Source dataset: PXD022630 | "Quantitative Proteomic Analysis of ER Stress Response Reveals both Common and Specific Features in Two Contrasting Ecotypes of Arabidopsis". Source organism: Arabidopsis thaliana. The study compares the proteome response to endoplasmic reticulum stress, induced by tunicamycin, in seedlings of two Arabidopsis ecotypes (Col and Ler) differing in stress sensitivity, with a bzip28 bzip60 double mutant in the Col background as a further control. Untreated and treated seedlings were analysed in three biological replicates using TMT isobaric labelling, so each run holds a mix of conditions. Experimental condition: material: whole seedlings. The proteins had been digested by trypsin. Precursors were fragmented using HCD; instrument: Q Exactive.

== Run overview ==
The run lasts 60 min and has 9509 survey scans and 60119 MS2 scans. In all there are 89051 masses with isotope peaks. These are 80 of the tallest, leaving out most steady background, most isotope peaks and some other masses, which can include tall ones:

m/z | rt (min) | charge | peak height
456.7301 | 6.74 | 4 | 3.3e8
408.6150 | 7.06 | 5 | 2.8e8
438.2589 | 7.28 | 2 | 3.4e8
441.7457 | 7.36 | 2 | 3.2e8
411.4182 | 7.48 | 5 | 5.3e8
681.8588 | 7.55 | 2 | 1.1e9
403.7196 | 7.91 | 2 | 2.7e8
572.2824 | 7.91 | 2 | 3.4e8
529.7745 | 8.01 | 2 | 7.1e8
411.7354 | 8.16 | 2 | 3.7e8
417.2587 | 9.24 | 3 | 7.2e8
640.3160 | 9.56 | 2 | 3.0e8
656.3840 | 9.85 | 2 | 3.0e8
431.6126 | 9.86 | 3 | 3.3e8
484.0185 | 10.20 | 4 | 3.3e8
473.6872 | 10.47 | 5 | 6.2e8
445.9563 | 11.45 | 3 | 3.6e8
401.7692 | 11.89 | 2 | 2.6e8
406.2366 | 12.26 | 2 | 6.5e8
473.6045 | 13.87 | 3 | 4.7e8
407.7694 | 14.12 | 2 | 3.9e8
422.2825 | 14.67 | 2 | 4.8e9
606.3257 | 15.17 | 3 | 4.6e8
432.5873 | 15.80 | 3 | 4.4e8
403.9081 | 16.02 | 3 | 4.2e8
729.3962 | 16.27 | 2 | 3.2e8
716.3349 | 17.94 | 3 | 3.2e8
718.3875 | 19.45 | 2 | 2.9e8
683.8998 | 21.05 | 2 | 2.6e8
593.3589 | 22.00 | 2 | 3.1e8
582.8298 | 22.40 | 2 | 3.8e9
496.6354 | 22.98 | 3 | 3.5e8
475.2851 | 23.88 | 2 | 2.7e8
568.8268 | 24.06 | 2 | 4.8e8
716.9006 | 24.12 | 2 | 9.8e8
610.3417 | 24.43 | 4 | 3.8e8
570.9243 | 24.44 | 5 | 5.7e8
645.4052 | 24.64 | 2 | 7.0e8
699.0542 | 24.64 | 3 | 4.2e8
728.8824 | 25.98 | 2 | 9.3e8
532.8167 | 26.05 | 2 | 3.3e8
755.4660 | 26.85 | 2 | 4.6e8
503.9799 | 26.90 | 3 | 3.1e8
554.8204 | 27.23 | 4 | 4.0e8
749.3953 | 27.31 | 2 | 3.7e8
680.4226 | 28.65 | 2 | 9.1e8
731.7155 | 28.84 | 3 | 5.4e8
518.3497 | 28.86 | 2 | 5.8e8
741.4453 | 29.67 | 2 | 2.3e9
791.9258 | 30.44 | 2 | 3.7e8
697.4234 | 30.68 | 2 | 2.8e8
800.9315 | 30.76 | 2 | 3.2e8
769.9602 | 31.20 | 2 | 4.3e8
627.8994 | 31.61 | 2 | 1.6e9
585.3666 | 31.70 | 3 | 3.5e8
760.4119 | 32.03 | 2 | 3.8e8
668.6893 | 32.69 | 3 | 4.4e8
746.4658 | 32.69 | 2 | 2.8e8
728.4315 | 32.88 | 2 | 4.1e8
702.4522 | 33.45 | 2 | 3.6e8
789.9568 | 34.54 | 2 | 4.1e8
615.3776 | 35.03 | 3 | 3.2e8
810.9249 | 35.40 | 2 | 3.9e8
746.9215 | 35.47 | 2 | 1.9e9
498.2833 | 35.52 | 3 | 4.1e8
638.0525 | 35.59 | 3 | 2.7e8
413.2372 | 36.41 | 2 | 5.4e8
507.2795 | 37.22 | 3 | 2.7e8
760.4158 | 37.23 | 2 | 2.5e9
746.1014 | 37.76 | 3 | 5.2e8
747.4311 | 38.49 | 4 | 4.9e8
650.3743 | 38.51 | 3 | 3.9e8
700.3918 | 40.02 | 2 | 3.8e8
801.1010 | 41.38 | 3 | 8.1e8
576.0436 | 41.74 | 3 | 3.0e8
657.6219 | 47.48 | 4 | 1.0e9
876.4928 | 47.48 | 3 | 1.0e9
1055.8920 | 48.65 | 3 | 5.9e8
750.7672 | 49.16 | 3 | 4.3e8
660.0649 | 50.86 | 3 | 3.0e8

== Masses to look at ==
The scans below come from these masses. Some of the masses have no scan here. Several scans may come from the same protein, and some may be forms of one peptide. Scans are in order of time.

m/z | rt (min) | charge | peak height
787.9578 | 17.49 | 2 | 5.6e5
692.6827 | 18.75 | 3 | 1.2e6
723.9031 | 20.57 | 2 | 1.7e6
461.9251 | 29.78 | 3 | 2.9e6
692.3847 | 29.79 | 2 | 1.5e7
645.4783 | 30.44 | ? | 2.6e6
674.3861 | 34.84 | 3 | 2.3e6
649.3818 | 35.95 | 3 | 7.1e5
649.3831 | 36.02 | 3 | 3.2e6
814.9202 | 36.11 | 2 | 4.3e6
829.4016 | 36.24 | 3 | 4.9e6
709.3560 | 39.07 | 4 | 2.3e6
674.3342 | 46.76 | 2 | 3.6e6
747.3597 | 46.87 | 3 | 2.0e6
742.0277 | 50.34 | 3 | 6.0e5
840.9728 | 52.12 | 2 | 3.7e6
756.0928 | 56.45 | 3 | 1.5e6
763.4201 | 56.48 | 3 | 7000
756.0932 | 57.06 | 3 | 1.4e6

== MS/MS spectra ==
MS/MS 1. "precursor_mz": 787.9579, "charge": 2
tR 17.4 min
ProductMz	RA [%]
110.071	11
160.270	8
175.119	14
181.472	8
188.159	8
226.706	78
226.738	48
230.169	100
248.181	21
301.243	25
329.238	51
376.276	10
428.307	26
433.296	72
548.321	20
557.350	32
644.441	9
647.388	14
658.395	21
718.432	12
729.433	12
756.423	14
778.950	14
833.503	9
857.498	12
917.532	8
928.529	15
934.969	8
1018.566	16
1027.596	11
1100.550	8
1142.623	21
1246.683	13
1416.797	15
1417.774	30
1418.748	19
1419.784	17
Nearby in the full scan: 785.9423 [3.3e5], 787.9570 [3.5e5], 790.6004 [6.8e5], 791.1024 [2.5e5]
Sequence: [TMT6plex]-VVETAQAVDGK[TMT6plex]
Match probability: 0.99
Matched peaks:
m/z 376.276: y1
m/z 433.296: y2
m/z 548.321: y3
m/z 647.388: y4
m/z 718.432: y5
m/z 917.532: y7
m/z 1018.566: y8
m/z 1246.683: y10
m/z 329.238: b1
m/z 428.307: b2
m/z 557.350: b3
m/z 658.395: b4
m/z 729.433: b5
m/z 857.498: b6
m/z 928.529: b7
m/z 1027.596: b8
m/z 1142.623: b9
m/z 301.243: a1
m/z 778.950: precursor-H2O++
m/z 230.169: intact tag

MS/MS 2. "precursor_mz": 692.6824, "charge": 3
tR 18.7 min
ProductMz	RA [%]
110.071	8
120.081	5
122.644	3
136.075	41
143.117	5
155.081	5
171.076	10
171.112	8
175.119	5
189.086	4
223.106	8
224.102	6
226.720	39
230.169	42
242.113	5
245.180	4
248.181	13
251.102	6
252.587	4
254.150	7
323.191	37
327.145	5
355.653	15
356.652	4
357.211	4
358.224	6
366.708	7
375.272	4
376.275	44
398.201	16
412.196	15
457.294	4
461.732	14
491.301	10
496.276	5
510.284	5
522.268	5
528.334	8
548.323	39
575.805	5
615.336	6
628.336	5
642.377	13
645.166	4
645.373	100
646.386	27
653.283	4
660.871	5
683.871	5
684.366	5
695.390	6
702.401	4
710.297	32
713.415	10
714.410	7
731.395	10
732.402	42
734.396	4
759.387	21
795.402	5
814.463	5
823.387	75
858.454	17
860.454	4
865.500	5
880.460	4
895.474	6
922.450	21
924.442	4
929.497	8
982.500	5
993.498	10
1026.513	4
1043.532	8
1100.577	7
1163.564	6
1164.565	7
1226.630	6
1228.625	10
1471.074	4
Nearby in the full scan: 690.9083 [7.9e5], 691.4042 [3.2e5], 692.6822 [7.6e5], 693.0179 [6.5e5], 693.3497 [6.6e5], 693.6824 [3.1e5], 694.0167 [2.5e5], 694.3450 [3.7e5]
Sequence: [TMT6plex]-M[Oxidation]M[Oxidation]EGIVATSYSPGDK[TMT6plex]
Match probability: 0.99
Matched peaks:
m/z 376.275: y1
m/z 491.301: y2
m/z 548.323: y3
m/z 645.373: y4
m/z 323.191: y4++
m/z 732.402: y5
m/z 366.708: y5++
m/z 895.474: y6
m/z 982.500: y7
m/z 683.871: y11++
m/z 653.283: b3
m/z 710.297: b4
m/z 823.387: b5
m/z 922.450: b6
m/z 993.498: b7
m/z 759.387: b5-CH4SO
m/z 858.454: b6-CH4SO
m/z 929.497: b7-CH4SO
m/z 1163.564: b9-H2O
m/z 795.402: a5
m/z 143.117: internal GI-CO
m/z 155.081: internal PG
m/z 171.076: internal TS-H2O
m/z 171.112: internal GI
m/z 189.086: internal TS
m/z 223.106: internal SY-CO
m/z 224.102: internal SPG-H2O
m/z 242.113: internal SPG
m/z 251.102: internal SY
m/z 136.075: imm(Y)
m/z 230.169: intact tag
m/z 646.386: y4 M+1
m/z 684.366: y11++ M+1
m/z 1164.565: b9-H2O M+1

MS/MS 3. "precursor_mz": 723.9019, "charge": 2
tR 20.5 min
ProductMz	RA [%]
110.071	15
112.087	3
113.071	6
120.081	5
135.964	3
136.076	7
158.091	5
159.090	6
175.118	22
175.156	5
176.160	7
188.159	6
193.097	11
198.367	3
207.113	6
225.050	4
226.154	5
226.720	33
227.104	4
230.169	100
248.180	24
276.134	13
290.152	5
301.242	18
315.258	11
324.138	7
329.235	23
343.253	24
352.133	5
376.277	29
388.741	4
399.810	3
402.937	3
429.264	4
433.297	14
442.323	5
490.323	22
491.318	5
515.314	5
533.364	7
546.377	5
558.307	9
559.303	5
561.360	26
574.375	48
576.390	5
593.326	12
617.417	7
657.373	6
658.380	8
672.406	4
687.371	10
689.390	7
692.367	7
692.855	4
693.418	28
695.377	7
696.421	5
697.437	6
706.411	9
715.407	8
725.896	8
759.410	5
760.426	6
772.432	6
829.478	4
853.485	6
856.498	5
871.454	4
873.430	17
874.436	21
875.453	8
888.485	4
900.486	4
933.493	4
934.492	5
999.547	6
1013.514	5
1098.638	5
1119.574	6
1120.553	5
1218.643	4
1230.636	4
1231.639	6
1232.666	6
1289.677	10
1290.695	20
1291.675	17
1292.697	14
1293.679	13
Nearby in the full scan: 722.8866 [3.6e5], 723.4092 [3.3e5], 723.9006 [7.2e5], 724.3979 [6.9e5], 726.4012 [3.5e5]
Sequence: [TMT6plex]-VWGDADPTK[TMT6plex]
Match probability: 0.99
Matched peaks:
m/z 376.277: y1
m/z 574.375: y3
m/z 689.390: y4
m/z 760.426: y5
m/z 875.453: y6
m/z 329.235: b1
m/z 515.314: b2
m/z 687.371: b4
m/z 873.430: b6
m/z 301.242: a1
m/z 715.407: precursor-NH3++
m/z 159.090: imm(W)
m/z 230.169: intact tag

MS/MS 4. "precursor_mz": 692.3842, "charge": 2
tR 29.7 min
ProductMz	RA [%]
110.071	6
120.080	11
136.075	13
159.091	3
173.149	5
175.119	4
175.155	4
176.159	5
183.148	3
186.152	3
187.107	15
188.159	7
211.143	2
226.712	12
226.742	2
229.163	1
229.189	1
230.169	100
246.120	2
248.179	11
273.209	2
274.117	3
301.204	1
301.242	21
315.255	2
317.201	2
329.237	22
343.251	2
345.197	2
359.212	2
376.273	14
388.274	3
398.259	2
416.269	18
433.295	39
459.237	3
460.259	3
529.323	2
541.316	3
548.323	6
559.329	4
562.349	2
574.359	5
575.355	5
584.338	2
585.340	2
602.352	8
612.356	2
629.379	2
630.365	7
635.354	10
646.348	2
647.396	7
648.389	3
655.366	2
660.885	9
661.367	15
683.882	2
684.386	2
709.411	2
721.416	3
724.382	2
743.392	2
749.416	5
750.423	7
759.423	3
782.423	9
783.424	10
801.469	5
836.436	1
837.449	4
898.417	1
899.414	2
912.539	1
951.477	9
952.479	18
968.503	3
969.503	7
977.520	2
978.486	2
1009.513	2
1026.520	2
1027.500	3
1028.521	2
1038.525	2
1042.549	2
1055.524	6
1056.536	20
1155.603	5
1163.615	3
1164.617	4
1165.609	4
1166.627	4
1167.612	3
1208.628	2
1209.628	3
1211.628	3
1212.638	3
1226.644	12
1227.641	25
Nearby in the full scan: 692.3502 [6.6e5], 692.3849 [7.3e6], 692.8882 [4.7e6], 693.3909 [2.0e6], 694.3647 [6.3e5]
Sequence: [TMT6plex]-VSWFSDGK[TMT6plex]
Match probability: 0.99
Matched peaks:
m/z 376.273: y1
m/z 433.295: y2
m/z 548.323: y3
m/z 635.354: y4
m/z 782.423: y5
m/z 968.503: y6
m/z 1055.524: y7
m/z 329.237: b1
m/z 416.269: b2
m/z 602.352: b3
m/z 749.416: b4
m/z 951.477: b6
m/z 398.259: b2-H2O
m/z 584.338: b3-H2O
m/z 301.242: a1
m/z 388.274: a2
m/z 574.359: a3
m/z 721.416: a4
m/z 120.080: imm(F)
m/z 159.091: imm(W)
m/z 230.169: intact tag

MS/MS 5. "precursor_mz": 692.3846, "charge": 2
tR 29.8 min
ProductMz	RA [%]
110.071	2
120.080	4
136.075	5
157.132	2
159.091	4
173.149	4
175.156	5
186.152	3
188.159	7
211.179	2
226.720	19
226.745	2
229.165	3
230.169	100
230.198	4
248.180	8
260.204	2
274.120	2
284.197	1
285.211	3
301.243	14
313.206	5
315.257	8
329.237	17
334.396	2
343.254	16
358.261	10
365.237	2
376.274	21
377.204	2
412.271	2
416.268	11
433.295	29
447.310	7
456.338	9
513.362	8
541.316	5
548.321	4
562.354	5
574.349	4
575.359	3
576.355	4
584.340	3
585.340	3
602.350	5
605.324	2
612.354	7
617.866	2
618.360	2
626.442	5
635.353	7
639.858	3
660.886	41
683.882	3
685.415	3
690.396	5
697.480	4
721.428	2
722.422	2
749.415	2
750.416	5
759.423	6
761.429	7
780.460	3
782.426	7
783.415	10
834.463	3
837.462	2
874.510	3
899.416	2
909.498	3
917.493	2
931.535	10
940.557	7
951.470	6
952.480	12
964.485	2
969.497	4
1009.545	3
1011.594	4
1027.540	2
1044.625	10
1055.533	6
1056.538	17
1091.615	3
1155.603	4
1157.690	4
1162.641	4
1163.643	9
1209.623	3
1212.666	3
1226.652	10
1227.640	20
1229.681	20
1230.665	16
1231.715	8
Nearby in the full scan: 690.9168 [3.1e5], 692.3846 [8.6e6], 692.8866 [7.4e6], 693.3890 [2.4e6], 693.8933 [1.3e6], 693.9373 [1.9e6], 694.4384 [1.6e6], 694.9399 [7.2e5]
Same precursor as scan 4 and at about the same time. The peaks in common include that scan's b4, b6, y1, y2, y3, y4, y5 and y7.
Sequence: [TMT6plex]-VSWFSDGK[TMT6plex]
Match probability: 0.99
Matched peaks:
m/z 376.274: y1
m/z 433.295: y2
m/z 548.321: y3
m/z 635.353: y4
m/z 782.426: y5
m/z 1055.533: y7
m/z 329.237: b1
m/z 416.268: b2
m/z 602.350: b3
m/z 749.415: b4
m/z 951.470: b6
m/z 358.261: y1-H2O
m/z 584.340: b3-H2O
m/z 301.243: a1
m/z 574.349: a3
m/z 721.428: a4
m/z 120.080: imm(F)
m/z 159.091: imm(W)
m/z 230.169: intact tag
m/z 575.359: a3 M+1

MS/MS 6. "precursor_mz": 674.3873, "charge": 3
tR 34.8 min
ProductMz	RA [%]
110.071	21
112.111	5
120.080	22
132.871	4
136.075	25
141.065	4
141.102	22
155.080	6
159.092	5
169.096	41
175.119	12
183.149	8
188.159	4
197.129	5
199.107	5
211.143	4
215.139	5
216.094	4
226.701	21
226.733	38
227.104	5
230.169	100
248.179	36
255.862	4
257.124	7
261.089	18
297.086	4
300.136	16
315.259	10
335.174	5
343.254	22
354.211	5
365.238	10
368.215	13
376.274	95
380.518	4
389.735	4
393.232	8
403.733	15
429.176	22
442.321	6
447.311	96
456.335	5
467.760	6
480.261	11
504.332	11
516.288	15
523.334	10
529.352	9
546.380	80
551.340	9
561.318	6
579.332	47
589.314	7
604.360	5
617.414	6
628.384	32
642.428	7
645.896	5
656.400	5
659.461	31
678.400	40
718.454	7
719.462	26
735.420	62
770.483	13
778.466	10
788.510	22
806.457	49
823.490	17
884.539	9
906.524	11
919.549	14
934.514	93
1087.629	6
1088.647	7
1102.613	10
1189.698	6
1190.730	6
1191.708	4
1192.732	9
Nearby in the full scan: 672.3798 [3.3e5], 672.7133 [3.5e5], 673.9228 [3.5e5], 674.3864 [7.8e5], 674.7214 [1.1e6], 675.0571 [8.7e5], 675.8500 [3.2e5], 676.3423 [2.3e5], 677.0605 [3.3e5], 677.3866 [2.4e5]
Sequence: [TMT6plex]-YSVVGAQPAMEIVAK[TMT6plex]
Match probability: 0.99
Matched peaks:
m/z 376.274: y1
m/z 447.311: y2
m/z 546.380: y3
m/z 659.461: y4
m/z 788.510: y5
m/z 919.549: y6
m/z 1087.629: y8
m/z 393.232: b1
m/z 480.261: b2
m/z 579.332: b3
m/z 678.400: b4
m/z 735.420: b5
m/z 806.457: b6
m/z 934.514: b7
m/z 1102.613: b9
m/z 529.352: y3-NH3
m/z 561.318: b3-H2O
m/z 365.238: a1
m/z 551.340: a3
m/z 778.466: a6
m/z 906.524: a7
m/z 141.102: internal PA-CO
m/z 169.096: internal PA
m/z 257.124: internal GAQ
m/z 261.089: internal ME
m/z 300.136: internal PAM
m/z 429.176: internal PAME
m/z 136.075: imm(Y)
m/z 230.169: intact tag
m/z 1088.647: y8 M+1

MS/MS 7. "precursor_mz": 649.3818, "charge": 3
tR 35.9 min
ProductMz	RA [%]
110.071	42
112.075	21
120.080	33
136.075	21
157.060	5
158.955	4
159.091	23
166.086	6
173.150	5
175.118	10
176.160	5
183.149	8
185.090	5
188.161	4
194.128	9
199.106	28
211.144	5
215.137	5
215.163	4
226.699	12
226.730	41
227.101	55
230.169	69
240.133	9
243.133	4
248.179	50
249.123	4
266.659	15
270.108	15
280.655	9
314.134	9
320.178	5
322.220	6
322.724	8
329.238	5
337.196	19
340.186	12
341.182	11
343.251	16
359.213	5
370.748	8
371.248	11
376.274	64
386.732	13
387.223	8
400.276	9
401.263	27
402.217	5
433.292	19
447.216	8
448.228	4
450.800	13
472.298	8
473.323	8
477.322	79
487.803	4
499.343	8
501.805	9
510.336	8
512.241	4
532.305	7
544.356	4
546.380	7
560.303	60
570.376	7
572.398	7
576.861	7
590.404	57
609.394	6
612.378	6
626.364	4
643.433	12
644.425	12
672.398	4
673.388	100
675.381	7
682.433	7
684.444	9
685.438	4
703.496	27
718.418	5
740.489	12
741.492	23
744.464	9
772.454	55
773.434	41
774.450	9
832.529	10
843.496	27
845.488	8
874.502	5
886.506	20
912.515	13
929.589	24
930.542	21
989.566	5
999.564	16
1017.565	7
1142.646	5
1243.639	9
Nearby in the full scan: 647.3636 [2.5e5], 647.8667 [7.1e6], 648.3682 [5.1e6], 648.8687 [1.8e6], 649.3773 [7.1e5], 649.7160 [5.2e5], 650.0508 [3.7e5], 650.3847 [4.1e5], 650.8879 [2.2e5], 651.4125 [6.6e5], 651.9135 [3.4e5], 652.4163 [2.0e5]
Sequence: [TMT6plex]-GC[Carbamidomethyl]ILVASSPEILTK[TMT6plex]
Match probability: 0.99
Matched peaks:
m/z 376.274: y1
m/z 477.322: y2
m/z 590.404: y3
m/z 703.496: y4
m/z 832.529: y5
m/z 929.589: y6
m/z 447.216: b2
m/z 560.303: b3
m/z 673.388: b4
m/z 772.454: b5
m/z 843.496: b6
m/z 930.542: b7
m/z 1017.565: b8
m/z 1243.639: b10
m/z 572.398: y3-H2O
m/z 912.515: b7-H2O
m/z 999.564: b8-H2O
m/z 532.305: a3
m/z 744.464: a5
m/z 989.566: a8
m/z 314.134: internal SPE
m/z 340.186: internal PEI
m/z 230.169: intact tag

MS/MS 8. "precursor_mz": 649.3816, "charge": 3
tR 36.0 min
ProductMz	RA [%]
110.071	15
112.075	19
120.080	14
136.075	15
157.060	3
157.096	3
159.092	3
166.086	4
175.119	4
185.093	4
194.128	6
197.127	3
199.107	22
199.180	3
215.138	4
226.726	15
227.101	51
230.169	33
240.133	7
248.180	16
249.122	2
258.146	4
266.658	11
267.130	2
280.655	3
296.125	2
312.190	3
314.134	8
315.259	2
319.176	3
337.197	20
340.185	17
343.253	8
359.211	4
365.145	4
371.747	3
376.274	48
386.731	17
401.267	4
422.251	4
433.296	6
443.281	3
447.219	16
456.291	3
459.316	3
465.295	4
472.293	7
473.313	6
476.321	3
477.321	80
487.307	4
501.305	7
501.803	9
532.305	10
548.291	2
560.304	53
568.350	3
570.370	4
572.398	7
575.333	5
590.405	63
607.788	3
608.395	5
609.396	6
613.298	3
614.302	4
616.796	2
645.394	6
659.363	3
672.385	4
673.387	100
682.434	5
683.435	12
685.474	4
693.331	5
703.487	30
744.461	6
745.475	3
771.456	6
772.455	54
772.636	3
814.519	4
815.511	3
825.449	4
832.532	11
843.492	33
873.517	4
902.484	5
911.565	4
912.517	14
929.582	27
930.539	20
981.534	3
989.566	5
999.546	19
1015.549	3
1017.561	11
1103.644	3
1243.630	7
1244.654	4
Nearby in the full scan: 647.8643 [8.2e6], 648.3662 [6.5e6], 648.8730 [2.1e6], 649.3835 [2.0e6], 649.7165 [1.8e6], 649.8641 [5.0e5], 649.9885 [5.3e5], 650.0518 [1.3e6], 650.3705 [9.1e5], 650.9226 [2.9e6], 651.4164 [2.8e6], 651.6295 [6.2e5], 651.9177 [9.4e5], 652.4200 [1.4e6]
The same precursor as scan 7 and at about the same time. The peaks in common include that scan's b6, b8, y1, y2, y3, y4, y5 and y6.
Sequence: [TMT6plex]-GC[Carbamidomethyl]ILVASSPEILTK[TMT6plex]
Match probability: 0.99
Matched peaks:
m/z 376.274: y1
m/z 477.321: y2
m/z 590.405: y3
m/z 703.487: y4
m/z 832.532: y5
m/z 929.582: y6
m/z 465.295: y6++
m/z 1103.644: y8
m/z 447.219: b2
m/z 560.304: b3
m/z 673.387: b4
m/z 772.455: b5
m/z 843.492: b6
m/z 1017.561: b8
m/z 459.316: y2-H2O
m/z 572.398: y3-H2O
m/z 685.474: y4-H2O
m/z 814.519: y5-H2O
m/z 815.511: y5-NH3
m/z 911.565: y6-H2O
m/z 456.291: y6-H2O++
m/z 912.517: b7-H2O
m/z 999.546: b8-H2O
m/z 532.305: a3
m/z 645.394: a4
m/z 744.461: a5
m/z 989.566: a8
m/z 157.096: internal SP-CO
m/z 185.093: internal SP
m/z 197.127: internal LT-H2O
m/z 199.107: internal PE-CO
m/z 215.138: internal LT
m/z 227.101: internal PE
m/z 240.133: internal VAS-H2O
m/z 258.146: internal VAS
m/z 296.125: internal SPE-H2O
m/z 314.134: internal SPE
m/z 340.185: internal PEI
m/z 230.169: intact tag
m/z 745.475: a5 M+1

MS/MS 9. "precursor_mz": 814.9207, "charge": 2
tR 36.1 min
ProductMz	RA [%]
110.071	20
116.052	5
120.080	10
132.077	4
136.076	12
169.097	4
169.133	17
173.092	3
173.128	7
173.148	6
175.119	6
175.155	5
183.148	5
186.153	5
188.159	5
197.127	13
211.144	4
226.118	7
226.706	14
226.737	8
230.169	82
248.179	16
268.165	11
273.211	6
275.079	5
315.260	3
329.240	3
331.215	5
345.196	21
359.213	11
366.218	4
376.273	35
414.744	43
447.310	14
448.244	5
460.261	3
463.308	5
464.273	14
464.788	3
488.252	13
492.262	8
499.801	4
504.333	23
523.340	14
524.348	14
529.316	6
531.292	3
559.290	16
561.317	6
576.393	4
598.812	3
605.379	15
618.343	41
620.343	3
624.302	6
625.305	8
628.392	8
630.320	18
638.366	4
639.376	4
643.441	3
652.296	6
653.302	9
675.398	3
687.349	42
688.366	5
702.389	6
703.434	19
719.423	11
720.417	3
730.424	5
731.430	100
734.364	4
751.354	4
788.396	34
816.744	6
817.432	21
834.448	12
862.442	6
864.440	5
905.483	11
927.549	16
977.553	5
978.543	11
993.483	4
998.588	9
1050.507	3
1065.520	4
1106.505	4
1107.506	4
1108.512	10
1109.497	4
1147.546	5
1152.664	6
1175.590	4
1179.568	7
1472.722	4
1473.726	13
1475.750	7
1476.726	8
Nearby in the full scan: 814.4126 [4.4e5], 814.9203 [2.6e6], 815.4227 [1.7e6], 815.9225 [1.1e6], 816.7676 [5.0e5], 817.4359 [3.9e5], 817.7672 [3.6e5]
Sequence: [TMT6plex]-DFC[Carbamidomethyl]PLEDFK[TMT6plex]
Match probability: 0.90
Matched peaks:
m/z 376.273: y1
m/z 523.340: y2
m/z 638.366: y3
m/z 977.553: y6
m/z 345.196: b1
m/z 492.262: b2
m/z 652.296: b3
m/z 862.442: b5
m/z 1106.505: b7
m/z 620.343: y3-H2O
m/z 464.273: a2
m/z 624.302: a3
m/z 120.080: imm(F)
m/z 230.169: intact tag
m/z 1107.506: b7 M+1

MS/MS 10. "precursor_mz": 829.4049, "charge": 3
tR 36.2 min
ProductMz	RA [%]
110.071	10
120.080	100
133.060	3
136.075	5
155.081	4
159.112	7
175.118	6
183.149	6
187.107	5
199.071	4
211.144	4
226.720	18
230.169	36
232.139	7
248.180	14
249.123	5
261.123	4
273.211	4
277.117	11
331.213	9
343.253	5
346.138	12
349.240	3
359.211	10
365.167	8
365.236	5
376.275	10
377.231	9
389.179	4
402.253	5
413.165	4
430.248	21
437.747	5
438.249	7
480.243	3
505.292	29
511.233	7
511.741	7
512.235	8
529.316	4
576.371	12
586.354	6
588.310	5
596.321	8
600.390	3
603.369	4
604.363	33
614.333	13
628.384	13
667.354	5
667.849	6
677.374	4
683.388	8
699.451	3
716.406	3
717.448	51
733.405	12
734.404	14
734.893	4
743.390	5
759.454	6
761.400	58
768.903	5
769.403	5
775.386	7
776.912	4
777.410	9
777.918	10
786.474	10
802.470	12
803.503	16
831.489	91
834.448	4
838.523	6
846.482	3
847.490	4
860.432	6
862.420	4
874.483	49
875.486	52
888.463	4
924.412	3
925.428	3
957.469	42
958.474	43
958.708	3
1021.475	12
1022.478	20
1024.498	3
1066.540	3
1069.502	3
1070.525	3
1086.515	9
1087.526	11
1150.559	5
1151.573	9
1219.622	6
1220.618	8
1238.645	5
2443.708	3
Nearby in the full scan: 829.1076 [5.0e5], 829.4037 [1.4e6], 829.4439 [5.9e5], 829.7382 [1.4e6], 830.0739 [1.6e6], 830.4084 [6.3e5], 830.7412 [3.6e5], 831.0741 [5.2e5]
Sequence: [TMT6plex]-EAPSFLFESVEPGSQM[Oxidation]SSVGR
Match probability: 0.99
Matched peaks:
m/z 175.118: y1
m/z 232.139: y2
m/z 924.412: y9
m/z 1021.475: y10
m/z 511.233: y10++
m/z 359.211: b1
m/z 430.248: b2
m/z 614.333: b4
m/z 761.400: b5
m/z 874.483: b6
m/z 588.310: y6-CH4SO
m/z 957.469: y10-CH4SO
m/z 1086.515: y11-CH4SO
m/z 596.321: b4-H2O
m/z 743.390: b5-H2O
m/z 1219.622: b9-H2O
m/z 402.253: a2
m/z 733.405: a5
m/z 846.482: a6
m/z 120.080: imm(F)
m/z 230.169: intact tag
m/z 511.741: y10++ M+1
m/z 512.235: y10++ M+2
m/z 875.486: b6 M+1
m/z 925.428: y9 M+1
m/z 958.474: y10-CH4SO M+1
m/z 1087.526: y11-CH4SO M+1
m/z 1220.618: b9-H2O M+1

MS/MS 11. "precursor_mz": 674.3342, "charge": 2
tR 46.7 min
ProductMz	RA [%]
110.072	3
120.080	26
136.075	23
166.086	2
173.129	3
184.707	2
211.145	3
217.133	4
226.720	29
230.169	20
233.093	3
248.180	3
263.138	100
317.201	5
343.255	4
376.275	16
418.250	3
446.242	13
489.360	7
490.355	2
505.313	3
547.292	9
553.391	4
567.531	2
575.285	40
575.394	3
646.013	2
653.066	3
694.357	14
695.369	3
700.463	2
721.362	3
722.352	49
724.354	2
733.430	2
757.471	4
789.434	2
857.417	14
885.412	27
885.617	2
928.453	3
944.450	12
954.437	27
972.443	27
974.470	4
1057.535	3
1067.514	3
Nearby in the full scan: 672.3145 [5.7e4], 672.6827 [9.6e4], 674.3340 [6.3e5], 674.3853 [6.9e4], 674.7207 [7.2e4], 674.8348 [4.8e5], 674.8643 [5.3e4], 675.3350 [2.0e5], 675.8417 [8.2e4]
Sequence: [TMT6plex]-SEEFYSLPF
Match probability: 0.99
Matched peaks:
m/z 166.086: y1
m/z 263.138: y2
m/z 317.201: b1
m/z 446.242: b2
m/z 575.285: b3
m/z 722.352: b4
m/z 885.412: b5
m/z 972.443: b6
m/z 954.437: b6-H2O
m/z 1067.514: b7-H2O
m/z 418.250: a2
m/z 547.292: a3
m/z 694.357: a4
m/z 857.417: a5
m/z 944.450: a6
m/z 211.145: internal LP
m/z 120.080: imm(F)
m/z 136.075: imm(Y)
m/z 230.169: intact tag
m/z 695.369: a4 M+1

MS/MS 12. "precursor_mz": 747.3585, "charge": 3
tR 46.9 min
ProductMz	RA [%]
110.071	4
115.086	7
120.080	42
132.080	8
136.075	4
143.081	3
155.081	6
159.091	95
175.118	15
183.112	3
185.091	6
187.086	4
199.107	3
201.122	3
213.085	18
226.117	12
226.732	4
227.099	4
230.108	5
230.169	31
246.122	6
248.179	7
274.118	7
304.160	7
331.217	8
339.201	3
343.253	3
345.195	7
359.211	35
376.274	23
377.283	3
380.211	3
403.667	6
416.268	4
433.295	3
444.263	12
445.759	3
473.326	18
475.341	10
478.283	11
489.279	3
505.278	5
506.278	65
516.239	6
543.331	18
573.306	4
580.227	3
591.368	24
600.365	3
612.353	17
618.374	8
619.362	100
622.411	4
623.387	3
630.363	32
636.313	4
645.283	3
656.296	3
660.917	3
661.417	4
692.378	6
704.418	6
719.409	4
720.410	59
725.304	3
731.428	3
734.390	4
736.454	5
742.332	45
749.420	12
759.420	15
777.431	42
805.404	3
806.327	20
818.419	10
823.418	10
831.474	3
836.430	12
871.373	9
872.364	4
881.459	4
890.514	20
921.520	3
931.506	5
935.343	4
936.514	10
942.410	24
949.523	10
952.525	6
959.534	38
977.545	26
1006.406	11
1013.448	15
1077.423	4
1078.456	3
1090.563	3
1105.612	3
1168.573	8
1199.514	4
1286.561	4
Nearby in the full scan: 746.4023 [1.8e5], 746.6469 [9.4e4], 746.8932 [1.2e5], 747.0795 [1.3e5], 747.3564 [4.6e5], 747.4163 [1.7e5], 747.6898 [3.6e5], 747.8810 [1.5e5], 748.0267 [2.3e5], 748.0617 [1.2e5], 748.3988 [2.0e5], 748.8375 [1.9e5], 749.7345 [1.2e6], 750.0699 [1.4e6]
Sequence: [TMT6plex]-DVVSFLSWAAEPEM[Oxidation]EER
Match probability: 0.99
Matched peaks:
m/z 175.118: y1
m/z 304.160: y2
m/z 806.327: y6
m/z 403.667: y6++
m/z 1006.406: y8
m/z 345.195: b1
m/z 444.263: b2
m/z 543.331: b3
m/z 630.363: b4
m/z 777.431: b5
m/z 890.514: b6
m/z 977.545: b7
m/z 516.239: y4-CH4SO
m/z 645.283: y5-CH4SO
m/z 742.332: y6-CH4SO
m/z 871.373: y7-CH4SO
m/z 942.410: y8-CH4SO
m/z 1013.448: y9-CH4SO
m/z 1199.514: y10-CH4SO
m/z 1286.561: y11-CH4SO
m/z 612.353: b4-H2O
m/z 759.420: b5-H2O
m/z 959.534: b7-H2O
m/z 416.268: a2
m/z 120.080: imm(F)
m/z 159.091: imm(W)
m/z 230.169: intact tag
m/z 872.364: y7-CH4SO M+1

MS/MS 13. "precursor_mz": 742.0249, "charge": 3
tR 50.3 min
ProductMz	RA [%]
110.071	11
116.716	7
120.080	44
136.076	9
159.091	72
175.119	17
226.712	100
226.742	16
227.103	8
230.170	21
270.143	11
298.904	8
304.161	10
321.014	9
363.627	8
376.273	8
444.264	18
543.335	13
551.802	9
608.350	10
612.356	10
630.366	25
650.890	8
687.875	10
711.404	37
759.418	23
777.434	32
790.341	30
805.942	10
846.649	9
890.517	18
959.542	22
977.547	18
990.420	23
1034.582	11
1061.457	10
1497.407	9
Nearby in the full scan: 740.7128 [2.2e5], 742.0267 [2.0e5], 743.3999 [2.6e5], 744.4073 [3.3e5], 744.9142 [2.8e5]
Relative to scan 12, this peptide measures about 16.00 Da lighter. Shared peaks include scan 12's b2, b3, b4, b5, b6, b7, y1 and y2. Shifted by that mass: scan 12's y6 to 790.341, y8 to 990.420.
Sequence: [TMT6plex]-DVVSFLSWAAEPEMEER
Match probability: 0.99
Matched peaks:
m/z 175.119: y1
m/z 304.161: y2
m/z 790.341: y6
m/z 990.420: y8
m/z 1061.457: y9
m/z 444.264: b2
m/z 543.335: b3
m/z 630.366: b4
m/z 777.434: b5
m/z 890.517: b6
m/z 977.547: b7
m/z 612.356: b4-H2O
m/z 759.418: b5-H2O
m/z 959.542: b7-H2O
m/z 227.103: internal EP
m/z 120.080: imm(F)
m/z 159.091: imm(W)
m/z 230.170: intact tag

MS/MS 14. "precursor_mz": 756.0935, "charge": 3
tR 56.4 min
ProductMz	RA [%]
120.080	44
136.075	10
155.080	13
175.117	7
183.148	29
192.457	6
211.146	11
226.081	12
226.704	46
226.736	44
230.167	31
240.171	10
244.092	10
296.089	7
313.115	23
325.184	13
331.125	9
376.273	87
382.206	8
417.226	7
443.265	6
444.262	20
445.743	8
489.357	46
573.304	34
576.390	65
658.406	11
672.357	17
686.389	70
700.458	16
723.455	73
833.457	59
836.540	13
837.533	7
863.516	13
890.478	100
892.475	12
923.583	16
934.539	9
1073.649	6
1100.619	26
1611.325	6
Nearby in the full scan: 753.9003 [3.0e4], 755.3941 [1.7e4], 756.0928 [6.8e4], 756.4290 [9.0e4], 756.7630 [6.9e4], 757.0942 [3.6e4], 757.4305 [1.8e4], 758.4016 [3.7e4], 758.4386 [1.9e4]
Sequence: [TMT6plex]-VDEIFGPINESLFSIK[TMT6plex]
Match probability: 0.99
Matched peaks:
m/z 376.273: y1
m/z 489.357: y2
m/z 576.390: y3
m/z 723.455: y4
m/z 836.540: y5
m/z 923.583: y6
m/z 444.262: b2
m/z 573.304: b3
m/z 686.389: b4
m/z 833.457: b5
m/z 890.478: b6
m/z 1100.619: b8
m/z 155.080: internal GP
m/z 183.148: internal PI-CO
m/z 211.146: internal PI
m/z 226.081: internal NE-H2O
m/z 244.092: internal NE
m/z 313.115: internal NES-H2O
m/z 325.184: internal PIN
m/z 331.125: internal NES
m/z 382.206: internal GPIN
m/z 120.080: imm(F)
m/z 230.167: intact tag
m/z 837.533: y5 M+1

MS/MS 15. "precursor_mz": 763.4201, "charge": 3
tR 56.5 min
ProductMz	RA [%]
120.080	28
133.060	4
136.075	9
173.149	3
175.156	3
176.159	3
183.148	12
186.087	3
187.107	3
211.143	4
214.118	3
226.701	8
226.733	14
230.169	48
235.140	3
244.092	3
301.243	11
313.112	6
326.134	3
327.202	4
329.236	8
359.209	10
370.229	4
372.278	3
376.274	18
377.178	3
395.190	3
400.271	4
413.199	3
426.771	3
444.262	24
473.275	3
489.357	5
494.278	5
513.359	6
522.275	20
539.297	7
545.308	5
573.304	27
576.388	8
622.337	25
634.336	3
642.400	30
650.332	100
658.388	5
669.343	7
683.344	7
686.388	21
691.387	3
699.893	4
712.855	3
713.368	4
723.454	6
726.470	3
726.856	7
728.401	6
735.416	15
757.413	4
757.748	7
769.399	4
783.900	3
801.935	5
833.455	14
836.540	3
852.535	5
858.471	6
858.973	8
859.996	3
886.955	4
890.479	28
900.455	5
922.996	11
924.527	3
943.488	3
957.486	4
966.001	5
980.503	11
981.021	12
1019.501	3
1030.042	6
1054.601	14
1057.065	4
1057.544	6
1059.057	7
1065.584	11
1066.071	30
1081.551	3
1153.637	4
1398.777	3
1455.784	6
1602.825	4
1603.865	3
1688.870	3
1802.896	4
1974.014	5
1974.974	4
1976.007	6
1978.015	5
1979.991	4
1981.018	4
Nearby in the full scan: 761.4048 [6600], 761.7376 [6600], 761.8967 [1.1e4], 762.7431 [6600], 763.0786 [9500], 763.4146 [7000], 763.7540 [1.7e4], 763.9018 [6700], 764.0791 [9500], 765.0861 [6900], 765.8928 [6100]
Compared with scan 14, the neutral mass is about 21.98 Da heavier. The peaks in common include scan 14's b4, b5, b6, y1, y2, y3, y4 and y5.
Sequence: [TMT6plex]-VDEIFGPINESLFSIK[TMT6plex] and a sodium ion in place of a proton (+21.982 Da), position not fixed by the fragments
Match probability: 0.90
Matched peaks:
m/z 376.274: y1
m/z 489.357: y2
m/z 576.388: y3
m/z 723.454: y4
m/z 836.540: y5
m/z 1398.777: y10
m/z 699.893: y10++
m/z 1455.784: y11
m/z 728.401: y11++
m/z 801.935: y12++
m/z 858.471: y13++
m/z 922.996: y14++
m/z 980.503: y15++
m/z 329.236: b1
m/z 444.262: b2
m/z 573.304: b3
m/z 686.388: b4
m/z 833.455: b5
m/z 890.479: b6
m/z 301.243: a1
m/z 545.308: a3
m/z 658.388: a4
m/z 757.413: precursor-H2O+++
m/z 757.748: precursor-NH3+++
m/z 120.080: imm(F)
m/z 230.169: intact tag
m/z 858.973: y13++ M+1
m/z 981.021: y15++ M+1

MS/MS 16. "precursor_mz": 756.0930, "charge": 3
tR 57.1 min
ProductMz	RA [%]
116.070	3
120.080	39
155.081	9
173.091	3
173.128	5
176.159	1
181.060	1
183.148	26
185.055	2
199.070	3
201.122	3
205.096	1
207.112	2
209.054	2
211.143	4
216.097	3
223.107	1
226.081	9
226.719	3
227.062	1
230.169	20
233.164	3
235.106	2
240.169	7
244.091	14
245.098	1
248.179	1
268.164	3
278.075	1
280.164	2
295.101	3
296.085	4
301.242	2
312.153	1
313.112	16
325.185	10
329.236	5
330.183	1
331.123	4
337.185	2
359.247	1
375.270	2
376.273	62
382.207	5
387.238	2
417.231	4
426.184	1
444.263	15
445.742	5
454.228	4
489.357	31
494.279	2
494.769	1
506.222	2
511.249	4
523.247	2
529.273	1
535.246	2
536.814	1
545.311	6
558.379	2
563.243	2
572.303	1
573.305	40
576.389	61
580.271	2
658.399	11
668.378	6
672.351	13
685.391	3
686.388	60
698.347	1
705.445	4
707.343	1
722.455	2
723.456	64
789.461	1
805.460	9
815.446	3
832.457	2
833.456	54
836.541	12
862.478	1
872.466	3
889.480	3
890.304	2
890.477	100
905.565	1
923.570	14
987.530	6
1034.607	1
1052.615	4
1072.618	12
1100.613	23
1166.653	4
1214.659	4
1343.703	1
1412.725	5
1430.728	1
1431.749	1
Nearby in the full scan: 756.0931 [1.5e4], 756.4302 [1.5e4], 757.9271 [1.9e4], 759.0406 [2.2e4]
The same precursor as scan 14. Shared peaks include that scan's b6, b8, y1, y2, y3, y4, y5 and y6.
Sequence: [TMT6plex]-VDEIFGPINESLFSIK[TMT6plex]
Match probability: 0.99
Matched peaks:
m/z 376.273: y1
m/z 489.357: y2
m/z 576.389: y3
m/z 723.456: y4
m/z 836.541: y5
m/z 923.570: y6
m/z 1052.615: y7
m/z 1166.653: y8
m/z 329.236: b1
m/z 444.263: b2
m/z 573.305: b3
m/z 686.388: b4
m/z 833.456: b5
m/z 890.477: b6
m/z 987.530: b7
m/z 1100.613: b8
m/z 1214.659: b9
m/z 1343.703: b10
m/z 1430.728: b11
m/z 359.247: y1-NH3
m/z 558.379: y3-H2O
m/z 705.445: y4-H2O
m/z 905.565: y6-H2O
m/z 1034.607: y7-H2O
m/z 668.378: b4-H2O
m/z 815.446: b5-H2O
m/z 872.466: b6-H2O
m/z 1412.725: b11-H2O
m/z 301.242: a1
m/z 545.311: a3
m/z 658.399: a4
m/z 805.460: a5
m/z 862.478: a6
m/z 1072.618: a8
m/z 155.081: internal GP
m/z 173.128: internal SL-CO
m/z 183.148: internal PI-CO
m/z 201.122: internal SL
m/z 205.096: internal FG
m/z 207.112: internal FS-CO
m/z 211.143: internal PI
m/z 216.097: internal NE-CO
m/z 226.081: internal NE-H2O
m/z 235.106: internal FS
m/z 244.091: internal NE
m/z 268.164: internal GPI
m/z 313.112: internal NES-H2O
m/z 325.185: internal PIN
m/z 331.123: internal NES
m/z 382.207: internal GPIN
m/z 454.228: internal PINE
m/z 120.080: imm(F)
m/z 230.169: intact tag
m/z 245.098: internal NE M+1
m/z 1431.749: b11 M+1

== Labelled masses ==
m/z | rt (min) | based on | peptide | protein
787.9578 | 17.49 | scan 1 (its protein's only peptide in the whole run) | [TMT6plex]-VVETAQAVDGK[TMT6plex] | NAA10 (rests on one peptide)
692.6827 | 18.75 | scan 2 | [TMT6plex]-M[Oxidation]M[Oxidation]EGIVATSYSPGDK[TMT6plex] | At3g03920
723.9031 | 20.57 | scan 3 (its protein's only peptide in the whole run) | [TMT6plex]-VWGDADPTK[TMT6plex] | SIA1 (rests on one peptide)
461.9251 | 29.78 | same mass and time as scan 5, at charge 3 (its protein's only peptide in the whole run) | [TMT6plex]-VSWFSDGK[TMT6plex] | CSP3 (rests on one peptide)
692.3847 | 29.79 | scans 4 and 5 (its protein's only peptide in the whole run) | [TMT6plex]-VSWFSDGK[TMT6plex] | CSP3 (rests on one peptide)
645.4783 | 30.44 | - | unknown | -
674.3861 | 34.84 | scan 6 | [TMT6plex]-YSVVGAQPAMEIVAK[TMT6plex] | ASA1
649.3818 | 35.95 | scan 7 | [TMT6plex]-GC[Carbamidomethyl]ILVASSPEILTK[TMT6plex] | ASA1
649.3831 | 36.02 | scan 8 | [TMT6plex]-GC[Carbamidomethyl]ILVASSPEILTK[TMT6plex] | ASA1
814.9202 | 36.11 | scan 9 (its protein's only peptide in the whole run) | [TMT6plex]-DFC[Carbamidomethyl]PLEDFK[TMT6plex] | Multiple inositol polyphosphate phosphatase 1 (Q941B2) (rests on one peptide)
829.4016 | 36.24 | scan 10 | [TMT6plex]-EAPSFLFESVEPGSQM[Oxidation]SSVGR | ASA1
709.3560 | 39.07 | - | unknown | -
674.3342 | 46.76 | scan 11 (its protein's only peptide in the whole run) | [TMT6plex]-SEEFYSLPF | NAT6 (or a close relative) (rests on one peptide)
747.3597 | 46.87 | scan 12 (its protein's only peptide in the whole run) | [TMT6plex]-DVVSFLSWAAEPEM[Oxidation]EER | CYC1-2 (rests on one peptide)
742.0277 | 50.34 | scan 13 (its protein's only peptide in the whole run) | [TMT6plex]-DVVSFLSWAAEPEMEER | CYC1-2 (rests on one peptide)
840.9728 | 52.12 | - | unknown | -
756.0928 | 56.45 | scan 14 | [TMT6plex]-VDEIFGPINESLFSIK[TMT6plex] | At3g03920 (or a close relative)
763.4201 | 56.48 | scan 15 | [TMT6plex]-VDEIFGPINESLFSIK[TMT6plex] + a sodium ion in place of a proton (+21.982 Da) (site open) | At3g03920 (or a close relative)
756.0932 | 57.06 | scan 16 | [TMT6plex]-VDEIFGPINESLFSIK[TMT6plex] | At3g03920 (or a close relative)

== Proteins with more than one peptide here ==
- Scans 2, 14, 15 and 16: 2 peptides of Putative H/ACA ribonucleoprotein complex subunit 1-like protein 1 (At3g03920, Q8VZT0). These scans cover residues 99-129 of its 202 residues. 1 of the peptides could also come from a close relative.
- Scans 6, 7, 8 and 10: 3 peptides of Anthranilate synthase alpha subunit 1, chloroplastic (ASA1, P32068). These scans cover residues 107-142 and 365-378 of its 595 residues.